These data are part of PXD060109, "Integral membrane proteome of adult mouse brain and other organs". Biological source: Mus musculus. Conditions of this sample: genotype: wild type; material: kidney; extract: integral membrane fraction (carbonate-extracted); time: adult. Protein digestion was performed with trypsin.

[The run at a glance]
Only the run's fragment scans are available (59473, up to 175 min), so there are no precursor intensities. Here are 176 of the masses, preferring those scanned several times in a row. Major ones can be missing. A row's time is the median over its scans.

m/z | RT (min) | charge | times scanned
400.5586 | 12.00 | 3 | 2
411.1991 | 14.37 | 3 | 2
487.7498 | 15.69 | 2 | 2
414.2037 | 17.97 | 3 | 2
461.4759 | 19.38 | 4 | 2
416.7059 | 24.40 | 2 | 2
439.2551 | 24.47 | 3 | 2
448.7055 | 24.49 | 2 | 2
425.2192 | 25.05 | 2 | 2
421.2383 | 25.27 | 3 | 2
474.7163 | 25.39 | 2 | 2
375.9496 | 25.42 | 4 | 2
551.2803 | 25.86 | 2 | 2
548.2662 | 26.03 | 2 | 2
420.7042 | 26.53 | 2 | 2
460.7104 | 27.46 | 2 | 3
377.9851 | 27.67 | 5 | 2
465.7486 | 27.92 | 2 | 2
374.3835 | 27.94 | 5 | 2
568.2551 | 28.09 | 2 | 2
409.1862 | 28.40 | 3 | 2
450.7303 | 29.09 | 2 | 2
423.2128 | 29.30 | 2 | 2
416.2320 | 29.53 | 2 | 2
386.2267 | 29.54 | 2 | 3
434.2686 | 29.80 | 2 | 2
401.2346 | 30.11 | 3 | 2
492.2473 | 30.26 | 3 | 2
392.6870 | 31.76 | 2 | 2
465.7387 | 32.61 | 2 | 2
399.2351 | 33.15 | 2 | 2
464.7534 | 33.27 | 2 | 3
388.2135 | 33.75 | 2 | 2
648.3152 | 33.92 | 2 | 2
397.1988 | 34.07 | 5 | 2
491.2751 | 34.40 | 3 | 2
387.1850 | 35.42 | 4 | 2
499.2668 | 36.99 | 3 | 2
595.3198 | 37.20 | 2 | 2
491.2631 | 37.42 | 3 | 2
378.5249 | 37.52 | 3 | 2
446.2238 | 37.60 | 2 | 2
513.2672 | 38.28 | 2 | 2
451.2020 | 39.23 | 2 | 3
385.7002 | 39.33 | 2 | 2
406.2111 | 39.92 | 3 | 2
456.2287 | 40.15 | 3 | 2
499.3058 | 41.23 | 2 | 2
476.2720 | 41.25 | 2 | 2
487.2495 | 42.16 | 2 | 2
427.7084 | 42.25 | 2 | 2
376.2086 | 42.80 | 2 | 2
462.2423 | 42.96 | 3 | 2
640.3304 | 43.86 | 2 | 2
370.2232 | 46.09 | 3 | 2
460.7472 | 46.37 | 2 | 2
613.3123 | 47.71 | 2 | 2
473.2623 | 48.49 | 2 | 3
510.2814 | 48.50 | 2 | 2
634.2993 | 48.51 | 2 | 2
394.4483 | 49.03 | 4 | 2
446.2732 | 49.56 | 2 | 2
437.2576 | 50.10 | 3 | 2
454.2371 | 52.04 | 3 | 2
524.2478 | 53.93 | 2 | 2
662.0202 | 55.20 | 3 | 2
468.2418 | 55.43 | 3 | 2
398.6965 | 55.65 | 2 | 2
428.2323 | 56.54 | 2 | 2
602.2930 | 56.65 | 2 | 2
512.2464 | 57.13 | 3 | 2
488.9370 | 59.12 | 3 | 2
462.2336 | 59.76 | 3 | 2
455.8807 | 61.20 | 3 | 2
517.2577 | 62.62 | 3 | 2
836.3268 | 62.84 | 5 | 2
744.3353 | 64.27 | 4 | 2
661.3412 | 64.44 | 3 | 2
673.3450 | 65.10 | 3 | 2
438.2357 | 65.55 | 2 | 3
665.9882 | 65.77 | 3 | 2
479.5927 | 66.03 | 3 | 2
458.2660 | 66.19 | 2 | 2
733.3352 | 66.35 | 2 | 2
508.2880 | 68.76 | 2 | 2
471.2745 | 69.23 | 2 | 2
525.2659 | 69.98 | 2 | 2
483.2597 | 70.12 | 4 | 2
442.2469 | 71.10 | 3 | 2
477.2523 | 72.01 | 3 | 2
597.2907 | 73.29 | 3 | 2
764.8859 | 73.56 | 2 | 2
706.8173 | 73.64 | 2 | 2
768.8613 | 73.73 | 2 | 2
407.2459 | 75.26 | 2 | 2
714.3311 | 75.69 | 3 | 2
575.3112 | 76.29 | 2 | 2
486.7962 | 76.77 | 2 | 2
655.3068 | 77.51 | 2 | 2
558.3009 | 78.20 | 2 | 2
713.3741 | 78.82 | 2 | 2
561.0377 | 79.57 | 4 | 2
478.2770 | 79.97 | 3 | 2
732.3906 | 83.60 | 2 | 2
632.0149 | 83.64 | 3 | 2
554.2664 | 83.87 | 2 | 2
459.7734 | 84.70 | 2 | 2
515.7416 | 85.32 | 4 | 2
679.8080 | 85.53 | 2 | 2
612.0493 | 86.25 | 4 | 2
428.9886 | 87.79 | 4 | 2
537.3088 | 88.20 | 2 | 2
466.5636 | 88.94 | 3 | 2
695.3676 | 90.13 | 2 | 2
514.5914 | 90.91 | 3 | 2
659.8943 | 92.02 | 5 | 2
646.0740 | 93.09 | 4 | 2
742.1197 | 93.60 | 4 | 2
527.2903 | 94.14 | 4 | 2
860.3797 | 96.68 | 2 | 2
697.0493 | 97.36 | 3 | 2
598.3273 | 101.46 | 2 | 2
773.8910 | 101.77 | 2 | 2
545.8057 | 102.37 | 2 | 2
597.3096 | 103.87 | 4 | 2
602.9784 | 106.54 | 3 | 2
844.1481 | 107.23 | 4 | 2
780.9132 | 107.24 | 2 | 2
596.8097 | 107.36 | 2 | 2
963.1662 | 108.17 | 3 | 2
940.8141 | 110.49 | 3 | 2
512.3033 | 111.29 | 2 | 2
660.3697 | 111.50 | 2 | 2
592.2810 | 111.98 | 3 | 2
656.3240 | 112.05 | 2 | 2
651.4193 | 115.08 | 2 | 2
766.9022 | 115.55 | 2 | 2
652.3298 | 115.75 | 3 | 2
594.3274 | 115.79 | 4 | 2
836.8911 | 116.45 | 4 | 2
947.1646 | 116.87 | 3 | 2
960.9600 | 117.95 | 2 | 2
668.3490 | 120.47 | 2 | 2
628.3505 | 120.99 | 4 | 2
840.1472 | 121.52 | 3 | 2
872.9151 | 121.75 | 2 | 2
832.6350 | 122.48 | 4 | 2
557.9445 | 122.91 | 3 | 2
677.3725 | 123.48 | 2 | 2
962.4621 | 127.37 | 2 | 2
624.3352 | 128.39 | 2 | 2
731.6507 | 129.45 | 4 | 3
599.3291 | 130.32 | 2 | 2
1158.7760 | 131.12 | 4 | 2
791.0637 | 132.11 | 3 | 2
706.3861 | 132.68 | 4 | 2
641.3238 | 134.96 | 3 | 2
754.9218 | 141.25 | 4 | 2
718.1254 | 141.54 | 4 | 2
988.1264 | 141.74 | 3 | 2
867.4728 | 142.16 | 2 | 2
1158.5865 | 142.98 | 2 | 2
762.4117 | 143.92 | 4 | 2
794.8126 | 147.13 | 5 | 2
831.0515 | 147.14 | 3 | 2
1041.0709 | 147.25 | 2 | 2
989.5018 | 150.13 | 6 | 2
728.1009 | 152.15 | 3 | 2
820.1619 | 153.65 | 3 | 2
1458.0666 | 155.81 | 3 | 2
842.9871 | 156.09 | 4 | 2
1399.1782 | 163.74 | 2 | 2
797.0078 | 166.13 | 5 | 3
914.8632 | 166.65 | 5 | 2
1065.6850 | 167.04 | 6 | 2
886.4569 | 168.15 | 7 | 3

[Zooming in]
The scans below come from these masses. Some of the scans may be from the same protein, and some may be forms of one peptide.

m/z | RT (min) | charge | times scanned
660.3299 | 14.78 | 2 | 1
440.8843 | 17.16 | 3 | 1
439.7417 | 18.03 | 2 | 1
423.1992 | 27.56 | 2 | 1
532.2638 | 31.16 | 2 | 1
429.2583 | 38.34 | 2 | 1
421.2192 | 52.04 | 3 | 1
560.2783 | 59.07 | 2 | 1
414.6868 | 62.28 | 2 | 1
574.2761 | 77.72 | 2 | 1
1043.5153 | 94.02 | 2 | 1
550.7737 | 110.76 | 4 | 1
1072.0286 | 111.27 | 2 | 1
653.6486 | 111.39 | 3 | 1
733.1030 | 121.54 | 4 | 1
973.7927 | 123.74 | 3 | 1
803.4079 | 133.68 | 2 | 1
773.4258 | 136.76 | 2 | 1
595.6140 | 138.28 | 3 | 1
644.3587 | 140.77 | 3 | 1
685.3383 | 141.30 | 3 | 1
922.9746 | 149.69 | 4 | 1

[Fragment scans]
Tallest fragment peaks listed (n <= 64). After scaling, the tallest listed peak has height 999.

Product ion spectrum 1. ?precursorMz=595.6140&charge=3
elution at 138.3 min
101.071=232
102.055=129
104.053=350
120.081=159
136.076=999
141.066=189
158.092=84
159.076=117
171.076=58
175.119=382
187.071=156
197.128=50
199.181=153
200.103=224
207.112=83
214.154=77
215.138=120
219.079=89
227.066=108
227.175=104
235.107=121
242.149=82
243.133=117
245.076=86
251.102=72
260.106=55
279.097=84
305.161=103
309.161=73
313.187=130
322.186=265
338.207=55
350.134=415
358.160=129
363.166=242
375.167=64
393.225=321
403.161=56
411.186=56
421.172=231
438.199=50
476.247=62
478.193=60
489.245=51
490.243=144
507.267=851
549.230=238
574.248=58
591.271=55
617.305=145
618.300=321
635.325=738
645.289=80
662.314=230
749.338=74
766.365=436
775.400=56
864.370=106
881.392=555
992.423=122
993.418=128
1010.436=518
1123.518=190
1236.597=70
Fragment assignments: 175.119 = y1; 322.186 = y2; 393.225 = y3; 507.267 = y4; 635.325 = y5; 766.365 = y6; 881.392 = y7; 1010.436 = y8; 1123.518 = y9; 1236.597 = y10; 187.071 = b2; 350.134 = b3; 421.172 = b4; 549.230 = b5; 662.314 = b6; 775.400 = b7; 158.092 = y1-17; 305.161 = y2-17; 490.243 = y4-17; 618.300 = y5-17; 749.338 = y6-17; 864.370 = y7-17; 992.423 = y8-18; 993.418 = y8-17; 403.161 = b4-18; 645.289 = b6-17; 159.076 = a2; 199.181 = internal LL-28; 200.103 = internal AQ; 207.112 = internal YA-28; 214.154 = internal QL-28; 215.138 = internal LE-28; 227.066 = internal ED-18; 227.175 = internal LL; 235.107 = internal YA; 242.149 = internal QL; 243.133 = internal LE; 245.076 = internal ED; 251.102 = internal DY-28; 260.106 = internal MQ; 279.097 = internal DY; 313.187 = internal AQL; 358.160 = internal LED; 363.166 = internal YAQ; 476.247 = internal YAQL; 478.193 = internal DYAQ; 101.071 = Imm-Q; 102.055 = Imm-E; 104.053 = Imm-M; 120.081 = Imm-F; 136.076 = Imm-Y
Hits: {"ADYAQLLEDMQNAFR": 0.99}
Source protein: V-type proton ATPase catalytic subunit A (Atp6v1a, P50516)

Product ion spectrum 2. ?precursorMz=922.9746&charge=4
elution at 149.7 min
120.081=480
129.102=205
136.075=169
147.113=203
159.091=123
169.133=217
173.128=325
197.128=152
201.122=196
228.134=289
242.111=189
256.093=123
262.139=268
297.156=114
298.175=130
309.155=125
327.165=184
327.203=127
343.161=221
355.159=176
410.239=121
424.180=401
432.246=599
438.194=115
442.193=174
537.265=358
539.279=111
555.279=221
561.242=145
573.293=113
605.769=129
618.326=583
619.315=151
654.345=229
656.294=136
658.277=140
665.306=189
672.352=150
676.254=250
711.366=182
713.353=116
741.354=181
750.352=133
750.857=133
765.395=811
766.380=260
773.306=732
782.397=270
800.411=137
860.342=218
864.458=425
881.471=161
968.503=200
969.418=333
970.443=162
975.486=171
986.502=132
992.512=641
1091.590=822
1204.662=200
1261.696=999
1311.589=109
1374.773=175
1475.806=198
Fragment assignments: 147.113 = y1; 262.139 = y2; 432.246 = y4; 618.326 = y5; 765.395 = y6; 864.458 = y7; 992.512 = y8; 1091.590 = y9; 1204.662 = y10; 1261.696 = y11; 1374.773 = y12; 1475.806 = y13; 573.293 = b6; 672.352 = b7; 800.411 = b9; 986.502 = b11; 129.102 = y1-18; 975.486 = y8-17; 256.093 = b3-18; 355.159 = b4-18; 442.193 = b5-18; 555.279 = b6-18; 654.345 = b7-18; 711.366 = b8-18; 782.397 = b9-18; 881.471 = b10-18; 968.503 = b11-18; 169.133 = internal PV-28; 173.128 = internal SI-28; 197.128 = internal PV; 201.122 = internal SI; 228.134 = internal VQ; 298.175 = internal PVT; 309.155 = internal PPGG; 327.203 = internal VQV; 424.180 = internal PPGGD; 120.081 = Imm-F; 159.091 = Imm-W
Hits: {"EGSVSIVGAVSPPGGDFSDPVTSATLGIVQVFWGLDK": 0.90}
Source protein: V-type proton ATPase catalytic subunit A (Atp6v1a, P50516)

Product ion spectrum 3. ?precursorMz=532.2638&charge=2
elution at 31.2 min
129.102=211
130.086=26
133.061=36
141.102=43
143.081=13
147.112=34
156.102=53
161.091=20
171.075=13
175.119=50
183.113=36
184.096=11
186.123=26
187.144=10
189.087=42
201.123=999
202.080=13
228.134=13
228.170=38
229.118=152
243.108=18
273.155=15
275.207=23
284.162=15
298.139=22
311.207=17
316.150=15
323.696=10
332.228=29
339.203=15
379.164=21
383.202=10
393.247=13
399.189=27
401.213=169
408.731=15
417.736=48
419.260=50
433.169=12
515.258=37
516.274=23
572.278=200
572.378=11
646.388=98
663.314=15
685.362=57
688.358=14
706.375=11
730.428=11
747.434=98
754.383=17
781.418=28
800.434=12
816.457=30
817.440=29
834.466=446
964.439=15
Fragment assignments: 175.119 = y1; 401.213 = y3; 515.258 = y4; 572.278 = y5; 685.362 = y6; 964.439 = y8; 228.170 = b2; 379.164 = b3; 663.314 = b6; 383.202 = y3-18
Hits: {"VKC[+47.9847]LGNPER": 0.90}
Source protein: V-type proton ATPase catalytic subunit A (Atp6v1a, P50516)

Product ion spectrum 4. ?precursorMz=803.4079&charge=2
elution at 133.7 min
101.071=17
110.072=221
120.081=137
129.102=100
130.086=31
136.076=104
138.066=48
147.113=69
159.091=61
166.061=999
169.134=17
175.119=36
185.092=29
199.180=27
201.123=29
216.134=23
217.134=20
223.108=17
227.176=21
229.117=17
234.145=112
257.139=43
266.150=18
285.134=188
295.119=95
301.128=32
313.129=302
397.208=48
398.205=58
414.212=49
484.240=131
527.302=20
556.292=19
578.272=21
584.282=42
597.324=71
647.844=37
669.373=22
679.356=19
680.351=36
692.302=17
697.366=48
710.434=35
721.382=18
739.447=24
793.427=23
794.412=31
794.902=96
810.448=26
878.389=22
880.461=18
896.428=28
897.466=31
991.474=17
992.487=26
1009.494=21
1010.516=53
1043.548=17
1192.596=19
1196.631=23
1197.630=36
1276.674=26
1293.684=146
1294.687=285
Fragment assignments: 147.113 = y1; 234.145 = y2; 397.208 = y3; 484.240 = y4; 597.324 = y5; 1196.631 = y10; 1293.684 = y11; 166.061 = b1; 313.129 = b2; 1009.494 = b8; 129.102 = y1-18; 130.086 = y1-17; 216.134 = y2-18; 295.119 = b2-18; 578.272 = b5-18; 878.389 = b7-18; 991.474 = b8-18; 138.066 = a1; 285.134 = a2; 185.092 = internal PS; 199.180 = internal LI-28; 201.123 = internal IS; 227.176 = internal LI; 301.128 = internal NW; 398.205 = internal PSVN; 414.212 = internal NWL; 527.302 = internal NWLI; 584.282 = internal PSVNW; 697.366 = internal PSVNWL; 110.072 = Imm-H; 120.081 = Imm-F; 136.076 = Imm-Y; 159.091 = Imm-W
Hits: {"[+27.9949]-HFPSVNWLISYSK": 0.90}
Source protein: V-type proton ATPase catalytic subunit A (Atp6v1a, P50516)

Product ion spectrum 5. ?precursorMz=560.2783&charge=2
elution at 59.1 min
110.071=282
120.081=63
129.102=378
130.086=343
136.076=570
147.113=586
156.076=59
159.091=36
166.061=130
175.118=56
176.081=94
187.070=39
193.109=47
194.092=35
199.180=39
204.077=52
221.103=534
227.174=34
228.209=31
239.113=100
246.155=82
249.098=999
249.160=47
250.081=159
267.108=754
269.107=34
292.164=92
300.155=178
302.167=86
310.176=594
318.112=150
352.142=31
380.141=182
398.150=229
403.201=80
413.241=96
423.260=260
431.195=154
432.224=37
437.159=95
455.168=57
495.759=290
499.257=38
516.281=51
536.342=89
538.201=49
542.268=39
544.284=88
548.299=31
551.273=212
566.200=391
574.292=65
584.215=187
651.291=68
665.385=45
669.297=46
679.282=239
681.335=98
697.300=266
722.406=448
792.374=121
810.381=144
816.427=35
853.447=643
Fragment assignments: 147.113 = y1; 310.176 = y2; 423.260 = y3; 536.342 = y4; 665.385 = y5; 722.406 = y6; 853.447 = y7; 495.759 = y8^2; 267.108 = b2; 398.150 = b3; 455.168 = b4; 584.215 = b5; 697.300 = b6; 810.381 = b7; 129.102 = y1-18; 130.086 = y1-17; 292.164 = y2-18; 249.098 = b2-18; 380.141 = b3-18; 437.159 = b4-18; 566.200 = b5-18; 679.282 = b6-18; 792.374 = b7-18; 239.113 = a2; 669.297 = a6; 551.273 = p-18^2; 187.070 = internal GE; 199.180 = internal IL-28; 227.174 = internal IL; 269.107 = internal HM; 300.155 = internal GEI; 318.112 = internal MGE; 413.241 = internal GEIL; 431.195 = internal MGEI; 110.071 = Imm-H; 136.076 = Imm-Y
Hits: {"EHMGEILYK": 0.99}
Source protein: V-type proton ATPase catalytic subunit A (Atp6v1a, P50516)

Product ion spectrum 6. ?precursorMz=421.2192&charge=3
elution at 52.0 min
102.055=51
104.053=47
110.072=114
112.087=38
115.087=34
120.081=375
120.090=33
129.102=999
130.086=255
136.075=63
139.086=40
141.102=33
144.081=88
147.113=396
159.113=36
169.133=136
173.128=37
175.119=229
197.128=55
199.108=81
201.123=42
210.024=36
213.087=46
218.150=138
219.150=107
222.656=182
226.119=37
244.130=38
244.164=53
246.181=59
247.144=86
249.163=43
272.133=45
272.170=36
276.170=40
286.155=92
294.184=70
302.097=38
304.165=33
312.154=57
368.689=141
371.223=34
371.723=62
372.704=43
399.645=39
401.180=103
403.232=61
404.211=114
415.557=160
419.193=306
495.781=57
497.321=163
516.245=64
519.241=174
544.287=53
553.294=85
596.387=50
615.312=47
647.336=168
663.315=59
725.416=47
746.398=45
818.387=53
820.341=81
Fragment assignments: 147.113 = y1; 218.150 = y2; 404.211 = y4; 519.241 = y5; 647.336 = y6; 746.398 = y7; 304.165 = b2; 419.193 = b3; 516.245 = b4; 615.312 = b5; 129.102 = y1-18; 130.086 = y1-17; 201.123 = y2-17; 286.155 = b2-18; 401.180 = b3-18; 276.170 = a2; 302.097 = internal DGE; 312.154 = internal DPV; 102.055 = Imm-E; 120.081 = Imm-F
Hits: {"[+27.9949]-FKDPVKDGEAK": 0.85}
Source protein: V-type proton ATPase catalytic subunit A (Atp6v1a, P50516)

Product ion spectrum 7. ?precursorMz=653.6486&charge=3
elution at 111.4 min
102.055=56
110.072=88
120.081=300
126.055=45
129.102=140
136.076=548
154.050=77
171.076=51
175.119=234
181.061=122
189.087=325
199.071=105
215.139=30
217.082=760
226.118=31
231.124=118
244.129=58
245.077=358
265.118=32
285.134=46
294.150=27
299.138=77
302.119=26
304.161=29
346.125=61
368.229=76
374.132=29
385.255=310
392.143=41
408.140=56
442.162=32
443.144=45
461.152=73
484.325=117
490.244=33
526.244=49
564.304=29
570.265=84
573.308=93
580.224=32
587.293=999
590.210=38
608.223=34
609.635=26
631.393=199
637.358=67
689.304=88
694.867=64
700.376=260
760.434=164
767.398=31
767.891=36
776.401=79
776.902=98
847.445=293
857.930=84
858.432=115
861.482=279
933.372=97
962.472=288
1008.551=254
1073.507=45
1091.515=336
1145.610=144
Fragment assignments: 175.119 = y1; 385.255 = y3; 484.325 = y4; 631.393 = y5; 760.434 = y6; 861.482 = y7; 1008.551 = y8; 1145.610 = y9; 573.308 = y9^2; 637.358 = y10^2; 694.867 = y11^2; 776.401 = y12^2; 857.930 = y13^2; 245.077 = b2; 408.140 = b3; 368.229 = y3-17; 564.304 = y9-18^2; 767.398 = y12-18^2; 767.891 = y12-17^2; 933.372 = b7-18; 217.082 = a2; 244.129 = internal DK; 285.134 = internal HF; 442.162 = internal YYD; 102.055 = Imm-E; 110.072 = Imm-H; 120.081 = Imm-F; 136.076 = Imm-Y; 776.902 = y12^2 iso1; 858.432 = y13^2 iso1
Hits: {"DEYYDKHFTEFVPLR": 0.99}
Source protein: V-type proton ATPase catalytic subunit A (Atp6v1a, P50516)

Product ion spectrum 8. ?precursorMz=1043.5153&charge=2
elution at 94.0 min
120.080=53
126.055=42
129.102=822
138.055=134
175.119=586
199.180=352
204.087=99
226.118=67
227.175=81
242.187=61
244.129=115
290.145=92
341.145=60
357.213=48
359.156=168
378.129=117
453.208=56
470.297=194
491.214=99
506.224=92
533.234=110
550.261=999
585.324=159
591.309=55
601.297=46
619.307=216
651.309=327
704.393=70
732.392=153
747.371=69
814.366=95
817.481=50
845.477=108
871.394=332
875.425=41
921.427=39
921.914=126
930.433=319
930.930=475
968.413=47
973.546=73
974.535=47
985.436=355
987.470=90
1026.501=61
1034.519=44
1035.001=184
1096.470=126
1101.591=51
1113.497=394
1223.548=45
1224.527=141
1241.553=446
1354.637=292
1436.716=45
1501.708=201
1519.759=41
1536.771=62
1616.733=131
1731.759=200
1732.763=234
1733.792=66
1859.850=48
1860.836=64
Fragment assignments: 175.119 = y1; 290.145 = y2; 453.208 = y3; 550.261 = y4; 651.309 = y5; 814.366 = y6; 871.394 = y7; 985.436 = y8; 1113.497 = y9; 1241.553 = y10; 1354.637 = y11; 1501.708 = y12; 1616.733 = y13; 1731.759 = y14; 1859.850 = y15; 930.433 = y15^2; 227.175 = b2; 470.297 = b4; 585.324 = b5; 732.392 = b6; 845.477 = b7; 1101.591 = b9; 1536.771 = b13; 533.234 = y4-17; 968.413 = y8-17; 1096.470 = y9-17; 1223.548 = y10-18; 1224.527 = y10-17; 921.427 = y15-18^2; 921.914 = y15-17^2; 199.180 = a2; 704.393 = a6; 817.481 = a7; 1035.001 = p-17^2; 242.187 = internal IK; 244.129 = internal KD; 357.213 = internal IKD; 359.156 = internal KDD; 378.129 = internal DDF; 491.214 = internal DDFL; 506.224 = internal KDDF; 120.080 = Imm-F; 930.930 = y15^2 iso1; 1732.763 = y14 iso1
Hits: {"LIKDDFLQQNGYTPYDR": 0.99}
Source protein: V-type proton ATPase catalytic subunit A (Atp6v1a, P50516)

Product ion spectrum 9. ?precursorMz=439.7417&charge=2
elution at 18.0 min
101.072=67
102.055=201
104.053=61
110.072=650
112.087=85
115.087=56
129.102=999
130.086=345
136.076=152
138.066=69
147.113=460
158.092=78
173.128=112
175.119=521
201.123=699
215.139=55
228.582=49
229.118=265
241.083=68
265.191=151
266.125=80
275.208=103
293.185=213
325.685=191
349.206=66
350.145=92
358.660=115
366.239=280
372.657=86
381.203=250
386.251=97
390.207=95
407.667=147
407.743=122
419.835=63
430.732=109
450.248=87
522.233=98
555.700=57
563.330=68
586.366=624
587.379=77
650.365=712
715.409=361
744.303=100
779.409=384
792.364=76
Fragment assignments: 175.119 = y1; 450.248 = y3; 563.330 = y4; 650.365 = y5; 325.685 = y5^2; 779.409 = y6; 390.207 = y6^2; 229.118 = b2; 158.092 = y1-17; 386.251 = y3-64; 586.366 = y5-64; 715.409 = y6-64; 381.203 = y6-18^2; 201.123 = a2; 407.743 = p-64^2; 430.732 = p-18^2; 102.055 = Imm-E; 104.053 = Imm-M; 112.087 = Imm-R-17
Hits: {"VESIM[+15.9949]KR": 0.99}
Source protein: V-type proton ATPase catalytic subunit A (Atp6v1a, P50516)

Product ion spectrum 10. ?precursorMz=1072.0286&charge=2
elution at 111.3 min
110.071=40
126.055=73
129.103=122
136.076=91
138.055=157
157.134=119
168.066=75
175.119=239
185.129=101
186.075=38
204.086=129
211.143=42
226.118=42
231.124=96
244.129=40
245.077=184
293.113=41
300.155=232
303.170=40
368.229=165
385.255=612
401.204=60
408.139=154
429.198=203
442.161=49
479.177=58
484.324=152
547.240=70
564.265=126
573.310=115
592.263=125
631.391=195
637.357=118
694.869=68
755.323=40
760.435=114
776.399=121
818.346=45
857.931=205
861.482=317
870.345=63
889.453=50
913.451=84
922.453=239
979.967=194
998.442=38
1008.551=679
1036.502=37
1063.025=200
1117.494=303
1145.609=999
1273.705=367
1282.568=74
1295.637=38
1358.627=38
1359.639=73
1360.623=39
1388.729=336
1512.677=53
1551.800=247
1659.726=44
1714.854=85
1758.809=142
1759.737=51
Relative to scan 7, this peptide measures about 184.12 Da heavier. The peaks in common include that scan's y7, y8, y9, y9^2, y10^2, y11^2, y12^2 and y13^2. Moved by the same mass: scan 7's b2 to 429.198 (b4 here), b3 to 592.263 (b5 here).
Fragment assignments: 175.119 = y1; 385.255 = y3; 484.324 = y4; 631.391 = y5; 760.435 = y6; 861.482 = y7; 1008.551 = y8; 1145.609 = y9; 573.310 = y9^2; 1273.705 = y10; 637.357 = y10^2; 1388.729 = y11; 694.869 = y11^2; 1551.800 = y12; 776.399 = y12^2; 1714.854 = y13; 857.931 = y13^2; 922.453 = y14^2; 979.967 = y15^2; 1036.502 = y16^2; 185.129 = b2; 300.155 = b3; 429.198 = b4; 592.263 = b5; 755.323 = b6; 870.345 = b7; 998.442 = b8; 1282.568 = b10; 1512.677 = b12; 1659.726 = b13; 1758.809 = b14; 368.229 = y3-17; 913.451 = y14-18^2; 1117.494 = b9-18; 157.134 = a2; 401.204 = a4; 564.265 = a5; 1063.025 = p-18^2; 211.143 = internal PL; 244.129 = internal DK; 245.077 = internal DE; 293.113 = internal EY; 408.139 = internal DEY; 442.161 = internal YYD; 110.071 = Imm-H; 136.076 = Imm-Y
Hits: {"ALDEYYDKHFTEFVPLR": 0.99}
Source protein: V-type proton ATPase catalytic subunit A (Atp6v1a, P50516)

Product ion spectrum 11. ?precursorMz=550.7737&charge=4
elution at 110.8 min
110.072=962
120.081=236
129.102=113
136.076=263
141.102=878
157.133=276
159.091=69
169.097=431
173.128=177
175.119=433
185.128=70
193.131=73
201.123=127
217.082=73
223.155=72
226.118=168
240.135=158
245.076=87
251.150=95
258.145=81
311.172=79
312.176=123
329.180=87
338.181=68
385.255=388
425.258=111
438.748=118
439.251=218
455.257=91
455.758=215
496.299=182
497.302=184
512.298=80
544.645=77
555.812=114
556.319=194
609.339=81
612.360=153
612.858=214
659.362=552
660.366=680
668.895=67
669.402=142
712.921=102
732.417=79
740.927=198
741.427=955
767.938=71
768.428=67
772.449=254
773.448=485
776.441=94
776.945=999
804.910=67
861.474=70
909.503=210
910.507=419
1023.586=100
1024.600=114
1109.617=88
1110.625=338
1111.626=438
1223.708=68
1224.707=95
Fragment assignments: 175.119 = y1; 385.255 = y3; 193.131 = y3^2; 861.474 = y7; 804.910 = y12^2; 185.128 = b2; 157.133 = a2; 110.072 = Imm-H; 120.081 = Imm-F; 136.076 = Imm-Y
Hits: {"ALDEYYDKH[+57.0215]FTEFVPLR": 0.20, "ALDEYYDK[+57.0215]HFTEFVPLR": 0.10}
Source protein: V-type proton ATPase catalytic subunit A (Atp6v1a, P50516), if the peptide is right

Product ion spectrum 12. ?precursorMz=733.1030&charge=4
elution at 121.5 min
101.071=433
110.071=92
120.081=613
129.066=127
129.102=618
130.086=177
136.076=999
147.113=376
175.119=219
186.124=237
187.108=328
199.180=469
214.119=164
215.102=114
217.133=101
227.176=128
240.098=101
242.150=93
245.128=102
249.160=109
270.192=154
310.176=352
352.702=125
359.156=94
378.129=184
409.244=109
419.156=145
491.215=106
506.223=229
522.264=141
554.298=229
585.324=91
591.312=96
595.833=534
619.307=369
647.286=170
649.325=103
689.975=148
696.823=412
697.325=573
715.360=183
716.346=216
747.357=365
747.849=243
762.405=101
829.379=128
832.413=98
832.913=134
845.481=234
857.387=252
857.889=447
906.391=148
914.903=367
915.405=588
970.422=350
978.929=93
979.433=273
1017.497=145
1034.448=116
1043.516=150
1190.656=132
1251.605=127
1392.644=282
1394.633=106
Relative to scan 8, this peptide measures about 843.37 Da heavier. Shared peaks include scan 8's b2, b5 and b7.
Fragment assignments: 147.113 = y1; 310.176 = y2; 554.298 = y4; 1017.497 = y7; 1392.644 = y10; 696.823 = y10^2; 857.387 = y13^2; 914.903 = y14^2; 978.929 = y15^2; 227.176 = b2; 585.324 = b5; 845.481 = b7; 129.102 = y1-18; 130.086 = y1-17; 906.391 = y14-17^2; 970.422 = y15-17^2; 1034.448 = y16-17^2; 715.360 = b6-17; 199.180 = a2; 217.133 = internal PF-28; 242.150 = internal LQ; 245.128 = internal PF; 359.156 = internal KDD; 378.129 = internal DDF; 491.215 = internal DDFL; 506.223 = internal KDDF; 101.071 = Imm-Q; 120.081 = Imm-F; 136.076 = Imm-Y; 697.325 = y10^2 iso1; 857.889 = y13^2 iso1; 915.405 = y14^2 iso1
Hits: {"LIKDDFLQQN[+0.9840]GYTPYDRFC[+57.0215]PFYK": 0.90}
Source protein: V-type proton ATPase catalytic subunit A (Atp6v1a, P50516)

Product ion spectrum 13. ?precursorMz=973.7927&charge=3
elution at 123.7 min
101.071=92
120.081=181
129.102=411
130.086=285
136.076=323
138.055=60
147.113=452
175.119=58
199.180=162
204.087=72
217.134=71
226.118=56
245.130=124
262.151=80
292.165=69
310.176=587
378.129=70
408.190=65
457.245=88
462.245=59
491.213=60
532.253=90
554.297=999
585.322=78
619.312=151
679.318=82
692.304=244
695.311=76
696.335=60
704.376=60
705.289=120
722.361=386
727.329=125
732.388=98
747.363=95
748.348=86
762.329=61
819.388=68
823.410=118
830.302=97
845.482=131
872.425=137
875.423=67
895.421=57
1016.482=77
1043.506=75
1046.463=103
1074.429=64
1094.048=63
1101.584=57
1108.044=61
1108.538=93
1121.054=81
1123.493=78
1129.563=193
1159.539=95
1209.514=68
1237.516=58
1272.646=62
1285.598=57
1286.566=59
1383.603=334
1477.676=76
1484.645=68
Relative to scan 12, the neutral mass is about 10.03 Da lighter. Shared peaks include scan 12's b5, b7, y1, y2 and y4.
Fragment assignments: 147.113 = y1; 310.176 = y2; 457.245 = y3; 554.297 = y4; 705.289 = y5; 1123.493 = y8; 1286.566 = y9; 1383.603 = y10; 692.304 = y10^2; 1484.645 = y11; 585.322 = b5; 732.388 = b6; 845.482 = b7; 1101.584 = b9; 1272.646 = b11; 1108.044 = b18^2; 129.102 = y1-18; 130.086 = y1-17; 292.165 = y2-18; 199.180 = a2; 217.134 = internal PF-28; 245.130 = internal PF; 378.129 = internal DDF; 408.190 = internal PFY; 491.213 = internal DDFL; 532.253 = internal PYDR; 679.318 = internal PYDRF; 101.071 = Imm-Q; 120.081 = Imm-F; 136.076 = Imm-Y; 1108.538 = b18^2 iso1
Hits: {"LIKDDFLQQNGYTPYDRFC[+47.9847]PFYK": 0.90}
Source protein: V-type proton ATPase catalytic subunit A (Atp6v1a, P50516)

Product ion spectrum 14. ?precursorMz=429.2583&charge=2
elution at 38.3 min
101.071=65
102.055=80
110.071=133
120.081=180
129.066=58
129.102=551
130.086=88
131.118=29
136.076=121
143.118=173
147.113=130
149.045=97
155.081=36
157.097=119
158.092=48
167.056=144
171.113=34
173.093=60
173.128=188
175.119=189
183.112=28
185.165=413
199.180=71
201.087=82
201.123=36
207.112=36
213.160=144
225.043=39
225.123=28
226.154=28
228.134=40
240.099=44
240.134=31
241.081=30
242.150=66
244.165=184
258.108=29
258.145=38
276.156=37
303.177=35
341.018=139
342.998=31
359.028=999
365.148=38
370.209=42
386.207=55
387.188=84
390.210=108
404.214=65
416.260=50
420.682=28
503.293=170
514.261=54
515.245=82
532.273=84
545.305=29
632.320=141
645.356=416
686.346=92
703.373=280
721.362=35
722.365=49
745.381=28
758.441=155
Fragment assignments: 147.113 = y1; 276.156 = y2; 404.214 = y3; 532.273 = y4; 645.356 = y5; 758.441 = y6; 213.160 = b2; 129.102 = y1-18; 130.086 = y1-17; 258.145 = y2-18; 386.207 = y3-18; 387.188 = y3-17; 514.261 = y4-18; 515.245 = y4-17; 185.165 = a2; 370.209 = internal LQQ; 101.071 = Imm-Q; 102.055 = Imm-E
Hits: {"VLLQQEK": 0.99}
Source protein: Calcium-independent phospholipase A2-gamma (Pnpla8, Q8K1N1)

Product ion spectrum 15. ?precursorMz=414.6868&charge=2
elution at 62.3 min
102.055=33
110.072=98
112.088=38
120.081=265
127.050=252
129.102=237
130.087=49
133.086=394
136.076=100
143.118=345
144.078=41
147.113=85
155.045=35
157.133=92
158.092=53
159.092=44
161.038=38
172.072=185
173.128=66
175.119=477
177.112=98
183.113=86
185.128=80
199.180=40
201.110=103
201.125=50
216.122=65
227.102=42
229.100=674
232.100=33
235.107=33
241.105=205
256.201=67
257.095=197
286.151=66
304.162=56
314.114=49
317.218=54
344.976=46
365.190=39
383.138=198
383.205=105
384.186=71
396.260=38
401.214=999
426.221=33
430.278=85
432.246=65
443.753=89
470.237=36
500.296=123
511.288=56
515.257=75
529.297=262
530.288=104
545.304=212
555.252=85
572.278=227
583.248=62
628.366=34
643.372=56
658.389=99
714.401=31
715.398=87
Against scan 3, this peptide measures about 235.15 Da lighter. Shared peaks include scan 3's y1, y3, y4 and y5.
Fragment assignments: 175.119 = y1; 304.162 = y2; 401.214 = y3; 515.257 = y4; 572.278 = y5; 257.095 = b2; 314.114 = b3; 158.092 = y1-17; 286.151 = y2-18; 383.205 = y3-18; 384.186 = y3-17; 555.252 = y5-17; 229.100 = a2; 102.055 = Imm-E; 112.088 = Imm-R-17
Hits: {"C[+39.9949]LGNPER": 0.75}
Source protein: V-type proton ATPase catalytic subunit A (Atp6v1a, P50516), if the peptide is right

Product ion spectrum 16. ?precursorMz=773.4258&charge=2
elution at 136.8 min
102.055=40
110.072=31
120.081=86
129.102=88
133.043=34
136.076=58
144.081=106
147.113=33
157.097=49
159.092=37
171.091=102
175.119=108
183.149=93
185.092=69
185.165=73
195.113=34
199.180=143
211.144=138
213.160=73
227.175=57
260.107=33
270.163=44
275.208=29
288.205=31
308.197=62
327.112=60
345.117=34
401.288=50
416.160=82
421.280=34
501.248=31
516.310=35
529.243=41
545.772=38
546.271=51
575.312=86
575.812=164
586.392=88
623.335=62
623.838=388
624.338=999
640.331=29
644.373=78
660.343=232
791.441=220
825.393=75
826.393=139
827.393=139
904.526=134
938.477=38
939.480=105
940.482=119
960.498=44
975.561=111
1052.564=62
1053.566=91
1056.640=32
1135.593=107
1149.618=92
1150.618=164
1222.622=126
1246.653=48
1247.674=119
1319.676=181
Fragment assignments: 175.119 = y1; 288.205 = y2; 401.288 = y3; 516.310 = y4; 644.373 = y5; 791.441 = y6; 904.526 = y7; 975.561 = y8; 1135.593 = y9; 1222.622 = y10; 1319.676 = y11; 660.343 = y11^2; 227.175 = b2; 199.180 = a2; 416.160 = internal PSC[+57.0215]A; 529.243 = internal PSC[+57.0215]AL; 120.081 = Imm-F; 133.043 = Imm-C(cam)
Hits: {"LLPSC[+57.0215]ALFQDLLR": 0.99}
Source protein: Polyprenal reductase (Srd5a3, Q9WUP4)

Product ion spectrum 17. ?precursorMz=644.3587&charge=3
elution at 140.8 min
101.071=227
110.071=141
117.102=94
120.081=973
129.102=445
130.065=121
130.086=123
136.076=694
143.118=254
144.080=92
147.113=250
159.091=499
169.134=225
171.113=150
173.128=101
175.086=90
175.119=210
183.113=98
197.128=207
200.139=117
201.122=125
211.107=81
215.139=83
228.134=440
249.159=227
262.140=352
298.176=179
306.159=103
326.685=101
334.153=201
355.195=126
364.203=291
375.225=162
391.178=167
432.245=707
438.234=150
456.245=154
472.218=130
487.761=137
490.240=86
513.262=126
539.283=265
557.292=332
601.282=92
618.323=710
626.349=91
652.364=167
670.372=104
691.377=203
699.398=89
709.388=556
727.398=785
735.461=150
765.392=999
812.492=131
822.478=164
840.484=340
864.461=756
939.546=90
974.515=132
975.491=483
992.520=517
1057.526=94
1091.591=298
Compared with scan 2, this peptide measures about 1757.82 Da lighter. Recurring here: that scan's y1, y2, y4, y5, y6, y7, y8 and y9.
Fragment assignments: 147.113 = y1; 262.140 = y2; 375.225 = y3; 432.245 = y4; 618.323 = y5; 765.392 = y6; 864.461 = y7; 992.520 = y8; 1091.591 = y9; 197.128 = b2; 298.176 = b3; 456.245 = b5; 557.292 = b6; 670.372 = b7; 727.398 = b8; 840.484 = b9; 939.546 = b10; 129.102 = y1-18; 130.086 = y1-17; 974.515 = y8-18; 975.491 = y8-17; 487.761 = y8-18^2; 438.234 = b5-18; 539.283 = b6-18; 652.364 = b7-18; 709.388 = b8-18; 822.478 = b9-18; 169.134 = a2; 699.398 = a8; 812.492 = a9; 143.118 = internal LG-28; 171.113 = internal LG; 173.128 = internal VT-28; 183.113 = internal VT-18; 200.139 = internal VQ-28; 201.122 = internal VT; 215.139 = internal TL; 228.134 = internal VQ; 306.159 = internal FW-28; 334.153 = internal FW; 391.178 = internal FWG; 472.218 = internal WGLD; 101.071 = Imm-Q; 120.081 = Imm-F; 159.091 = Imm-W
Hits: {"PVTSATLGIVQVFWGLDK": 0.99}
Source protein: V-type proton ATPase catalytic subunit A (Atp6v1a, P50516)

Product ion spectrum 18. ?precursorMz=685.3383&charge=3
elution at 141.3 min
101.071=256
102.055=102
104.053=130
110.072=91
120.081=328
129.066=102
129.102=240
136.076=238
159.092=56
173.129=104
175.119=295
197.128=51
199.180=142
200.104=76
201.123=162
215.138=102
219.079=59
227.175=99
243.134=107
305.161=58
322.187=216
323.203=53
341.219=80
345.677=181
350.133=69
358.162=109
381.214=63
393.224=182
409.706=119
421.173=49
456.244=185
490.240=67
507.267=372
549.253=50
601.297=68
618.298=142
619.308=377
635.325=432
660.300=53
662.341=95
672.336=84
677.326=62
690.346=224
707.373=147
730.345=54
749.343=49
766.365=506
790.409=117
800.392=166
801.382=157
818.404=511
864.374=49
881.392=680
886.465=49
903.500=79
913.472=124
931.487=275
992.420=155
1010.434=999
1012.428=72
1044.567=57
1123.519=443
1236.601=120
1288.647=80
Against scan 1, the neutral mass is about 269.17 Da heavier. Shared peaks include scan 1's y3, y4, y5, y6, y7, y8, y9 and y10. Shifted by that mass: scan 1's b2 to 456.244 (b4 here), b3 to 619.308 (b5 here), b4 to 690.346 (b6 here), b5 to 818.404 (b7 here), b6 to 931.487 (b8 here).
Fragment assignments: 175.119 = y1; 322.187 = y2; 393.224 = y3; 507.267 = y4; 635.325 = y5; 766.365 = y6; 881.392 = y7; 1010.434 = y8; 1123.519 = y9; 1236.601 = y10; 341.219 = b3; 456.244 = b4; 619.308 = b5; 690.346 = b6; 345.677 = b6^2; 818.404 = b7; 409.706 = b7^2; 931.487 = b8; 1044.567 = b9; 1288.647 = b11; 305.161 = y2-17; 490.240 = y4-17; 618.298 = y5-17; 749.343 = y6-17; 864.374 = y7-17; 992.420 = y8-18; 601.297 = b5-18; 672.336 = b6-18; 800.392 = b7-18; 801.382 = b7-17; 913.472 = b8-18; 790.409 = a7; 199.180 = internal LL-28; 200.104 = internal AQ; 215.138 = internal LE-28; 227.175 = internal LL; 243.134 = internal LE; 350.133 = internal ADY; 358.162 = internal LED; 421.173 = internal ADYA; 101.071 = Imm-Q; 102.055 = Imm-E; 104.053 = Imm-M; 120.081 = Imm-F; 136.076 = Imm-Y
Hits: {"[+27.9949]-IKADYAQLLEDMQNAFR": 0.90}
Source protein: V-type proton ATPase catalytic subunit A (Atp6v1a, P50516)

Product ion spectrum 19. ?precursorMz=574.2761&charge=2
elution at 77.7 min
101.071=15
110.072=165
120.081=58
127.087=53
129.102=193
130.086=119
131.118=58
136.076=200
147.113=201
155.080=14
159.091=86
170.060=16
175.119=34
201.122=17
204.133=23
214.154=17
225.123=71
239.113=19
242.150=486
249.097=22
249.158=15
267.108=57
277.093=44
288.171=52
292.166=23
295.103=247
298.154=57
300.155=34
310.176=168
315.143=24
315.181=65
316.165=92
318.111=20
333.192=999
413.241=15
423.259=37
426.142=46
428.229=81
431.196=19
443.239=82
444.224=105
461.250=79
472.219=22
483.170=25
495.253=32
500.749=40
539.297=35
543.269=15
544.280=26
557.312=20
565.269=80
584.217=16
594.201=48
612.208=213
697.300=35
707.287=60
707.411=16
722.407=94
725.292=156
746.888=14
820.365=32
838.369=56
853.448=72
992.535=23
Against scan 5, the neutral mass is about 28.00 Da heavier. Recurring here: scan 5's y1, y2, y3, y6 and y7. Moved by the same mass: scan 5's b2 to 295.103, b3 to 426.142, b4 to 483.170, b5 to 612.208, b6 to 725.292.
Fragment assignments: 147.113 = y1; 310.176 = y2; 423.259 = y3; 722.407 = y6; 853.448 = y7; 295.103 = b2; 426.142 = b3; 483.170 = b4; 612.208 = b5; 725.292 = b6; 838.369 = b7; 129.102 = y1-18; 130.086 = y1-17; 292.166 = y2-18; 277.093 = b2-18; 594.201 = b5-18; 707.287 = b6-18; 820.365 = b7-18; 267.108 = a2; 584.217 = a5; 697.300 = a6; 565.269 = p-18^2; 300.155 = internal GEI; 318.111 = internal MGE; 413.241 = internal GEIL; 431.196 = internal MGEI; 110.072 = Imm-H; 136.076 = Imm-Y
Hits: {"[+27.9949]-EHMGEILYK": 0.85}
Source protein: V-type proton ATPase catalytic subunit A (Atp6v1a, P50516)

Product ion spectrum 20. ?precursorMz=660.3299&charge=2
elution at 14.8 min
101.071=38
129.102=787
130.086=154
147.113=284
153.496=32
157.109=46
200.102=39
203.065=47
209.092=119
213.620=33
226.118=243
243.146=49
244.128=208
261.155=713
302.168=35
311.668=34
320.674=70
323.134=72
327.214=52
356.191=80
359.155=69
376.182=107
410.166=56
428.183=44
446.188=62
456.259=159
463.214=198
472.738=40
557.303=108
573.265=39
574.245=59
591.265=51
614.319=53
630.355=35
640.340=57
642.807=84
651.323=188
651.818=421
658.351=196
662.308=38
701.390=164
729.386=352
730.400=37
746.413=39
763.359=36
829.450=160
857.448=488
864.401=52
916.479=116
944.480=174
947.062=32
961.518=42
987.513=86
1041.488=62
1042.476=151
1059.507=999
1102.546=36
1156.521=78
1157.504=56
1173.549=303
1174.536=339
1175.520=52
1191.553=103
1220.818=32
Fragment assignments: 147.113 = y1; 261.155 = y2; 376.182 = y3; 463.214 = y4; 662.308 = y6; 763.359 = y7; 864.401 = y8; 327.214 = b3; 456.259 = b4; 557.303 = b5; 658.351 = b6; 729.386 = b7; 857.448 = b8; 944.480 = b9; 472.738 = b9^2; 1059.507 = b10; 1173.549 = b11; 129.102 = y1-18; 130.086 = y1-17; 243.146 = y2-18; 244.128 = y2-17; 359.155 = y3-17; 446.188 = y4-17; 573.265 = y5-18; 574.245 = y5-17; 640.340 = b6-18; 320.674 = b6-18^2; 356.191 = b7-18^2; 1041.488 = b10-18; 1042.476 = b10-17; 1156.521 = b11-17; 630.355 = a6; 701.390 = a7; 829.450 = a8; 916.479 = a9; 651.323 = p-18^2; 651.818 = p-17^2; 200.102 = internal AQ; 203.065 = internal SD; 101.071 = Imm-Q
Hits: {"RAVETTAQSDNK": 0.99}
Source protein: V-type proton ATPase catalytic subunit A (Atp6v1a, P50516)

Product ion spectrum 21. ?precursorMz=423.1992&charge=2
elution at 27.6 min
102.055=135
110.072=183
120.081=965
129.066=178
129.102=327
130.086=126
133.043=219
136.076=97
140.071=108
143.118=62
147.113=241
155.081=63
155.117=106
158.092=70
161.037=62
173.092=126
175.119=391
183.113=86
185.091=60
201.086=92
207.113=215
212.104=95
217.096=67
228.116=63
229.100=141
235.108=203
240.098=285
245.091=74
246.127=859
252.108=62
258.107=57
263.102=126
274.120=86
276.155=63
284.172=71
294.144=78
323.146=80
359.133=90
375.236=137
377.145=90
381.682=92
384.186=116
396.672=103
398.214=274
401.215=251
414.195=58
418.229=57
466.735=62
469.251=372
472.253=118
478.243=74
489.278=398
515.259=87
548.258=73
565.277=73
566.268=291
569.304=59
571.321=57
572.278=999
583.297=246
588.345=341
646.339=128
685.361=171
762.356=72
Compared with scan 3, this peptide measures about 218.13 Da lighter. The peaks in common include scan 3's y1, y3, y4, y5 and y6.
Fragment assignments: 175.119 = y1; 401.215 = y3; 515.259 = y4; 572.278 = y5; 685.361 = y6; 274.120 = b2; 158.092 = y1-17; 384.186 = y3-17; 133.043 = a1; 246.127 = a2; 414.195 = p-18^2; 102.055 = Imm-E
Hits: {"C[+57.0215]LGNPER": 0.99}
Source protein: V-type proton ATPase catalytic subunit A (Atp6v1a, P50516)

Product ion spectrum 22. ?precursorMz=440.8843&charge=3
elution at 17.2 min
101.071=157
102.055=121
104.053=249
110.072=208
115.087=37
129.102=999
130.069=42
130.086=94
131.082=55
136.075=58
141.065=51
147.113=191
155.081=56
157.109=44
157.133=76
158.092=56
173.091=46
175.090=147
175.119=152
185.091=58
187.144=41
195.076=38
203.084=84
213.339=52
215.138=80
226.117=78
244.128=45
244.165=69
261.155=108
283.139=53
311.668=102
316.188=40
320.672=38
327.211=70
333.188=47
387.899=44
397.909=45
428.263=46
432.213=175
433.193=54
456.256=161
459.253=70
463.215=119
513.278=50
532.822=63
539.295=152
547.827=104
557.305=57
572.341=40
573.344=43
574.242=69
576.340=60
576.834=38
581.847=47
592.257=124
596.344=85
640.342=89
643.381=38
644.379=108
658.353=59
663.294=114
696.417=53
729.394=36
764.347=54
Relative to scan 20, this peptide measures about 0.99 Da heavier. The peaks in common include that scan's b3, b4, b5, b6, b7, y1, y2 and y4. Shifted by that mass: scan 20's y6 to 663.294, y7 to 764.347.
Fragment assignments: 147.113 = y1; 261.155 = y2; 131.082 = y2^2; 463.215 = y4; 592.257 = y5; 663.294 = y6; 764.347 = y7; 327.211 = b3; 456.256 = b4; 557.305 = b5; 658.353 = b6; 729.394 = b7; 129.102 = y1-18; 130.086 = y1-17; 244.128 = y2-17; 574.242 = y5-18; 539.295 = b5-18; 640.342 = b6-18; 320.672 = b6-18^2; 428.263 = a4; 102.055 = Imm-E
Hits: {"RAVETTAQ[+0.9840]SDNK": 0.99}
Source protein: V-type proton ATPase catalytic subunit A (Atp6v1a, P50516)

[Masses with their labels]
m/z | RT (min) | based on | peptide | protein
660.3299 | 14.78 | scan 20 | RAVETTAQSDNK | Atp6v1a
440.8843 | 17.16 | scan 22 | RAVETTAQ[+0.9840]SDNK | Atp6v1a
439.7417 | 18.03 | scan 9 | VESIM[+15.9949]KR | Atp6v1a
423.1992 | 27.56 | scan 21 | C[+57.0215]LGNPER | Atp6v1a
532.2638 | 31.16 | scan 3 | VKC[+47.9847]LGNPER | Atp6v1a
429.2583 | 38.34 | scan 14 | VLLQQEK | Pnpla8
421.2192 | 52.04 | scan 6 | [+27.9949]-FKDPVKDGEAK | Atp6v1a
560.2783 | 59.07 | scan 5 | EHMGEILYK | Atp6v1a
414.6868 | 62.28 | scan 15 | C[+39.9949]LGNPER (uncertain) | Atp6v1a, if the peptide is right
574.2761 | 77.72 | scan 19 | [+27.9949]-EHMGEILYK | Atp6v1a
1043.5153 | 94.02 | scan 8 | LIKDDFLQQNGYTPYDR | Atp6v1a
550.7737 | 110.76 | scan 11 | ALDEYYDKH[+57.0215]FTEFVPLR (only a guess) | Atp6v1a, if the peptide is right
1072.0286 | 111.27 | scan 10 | ALDEYYDKHFTEFVPLR | Atp6v1a
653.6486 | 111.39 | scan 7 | DEYYDKHFTEFVPLR | Atp6v1a
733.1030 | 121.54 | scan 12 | LIKDDFLQQN[+0.9840]GYTPYDRFC[+57.0215]PFYK | Atp6v1a
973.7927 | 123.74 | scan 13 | LIKDDFLQQNGYTPYDRFC[+47.9847]PFYK | Atp6v1a
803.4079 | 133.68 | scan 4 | [+27.9949]-HFPSVNWLISYSK | Atp6v1a
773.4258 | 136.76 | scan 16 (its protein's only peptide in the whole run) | LLPSC[+57.0215]ALFQDLLR | Srd5a3 (rests on one peptide)
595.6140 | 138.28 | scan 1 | ADYAQLLEDMQNAFR | Atp6v1a
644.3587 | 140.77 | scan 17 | PVTSATLGIVQVFWGLDK | Atp6v1a
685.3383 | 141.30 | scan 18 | [+27.9949]-IKADYAQLLEDMQNAFR | Atp6v1a
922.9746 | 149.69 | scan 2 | EGSVSIVGAVSPPGGDFSDPVTSATLGIVQVFWGLDK | Atp6v1a

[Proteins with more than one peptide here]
- Scans 1, 2, 3, 4, 5, 6, 7, 8, 9, 10, 12, 13, 17, 18, 19, 20, 21 and 22: 15 peptides of V-type proton ATPase catalytic subunit A (Atp6v1a, P50516). These scans cover residues 302-308, 392-437, 444-456, 460-476, 514-536, 553-564, 572-580 and 586-613 of its 617 residues. Scans 11 and 15 may belong here too.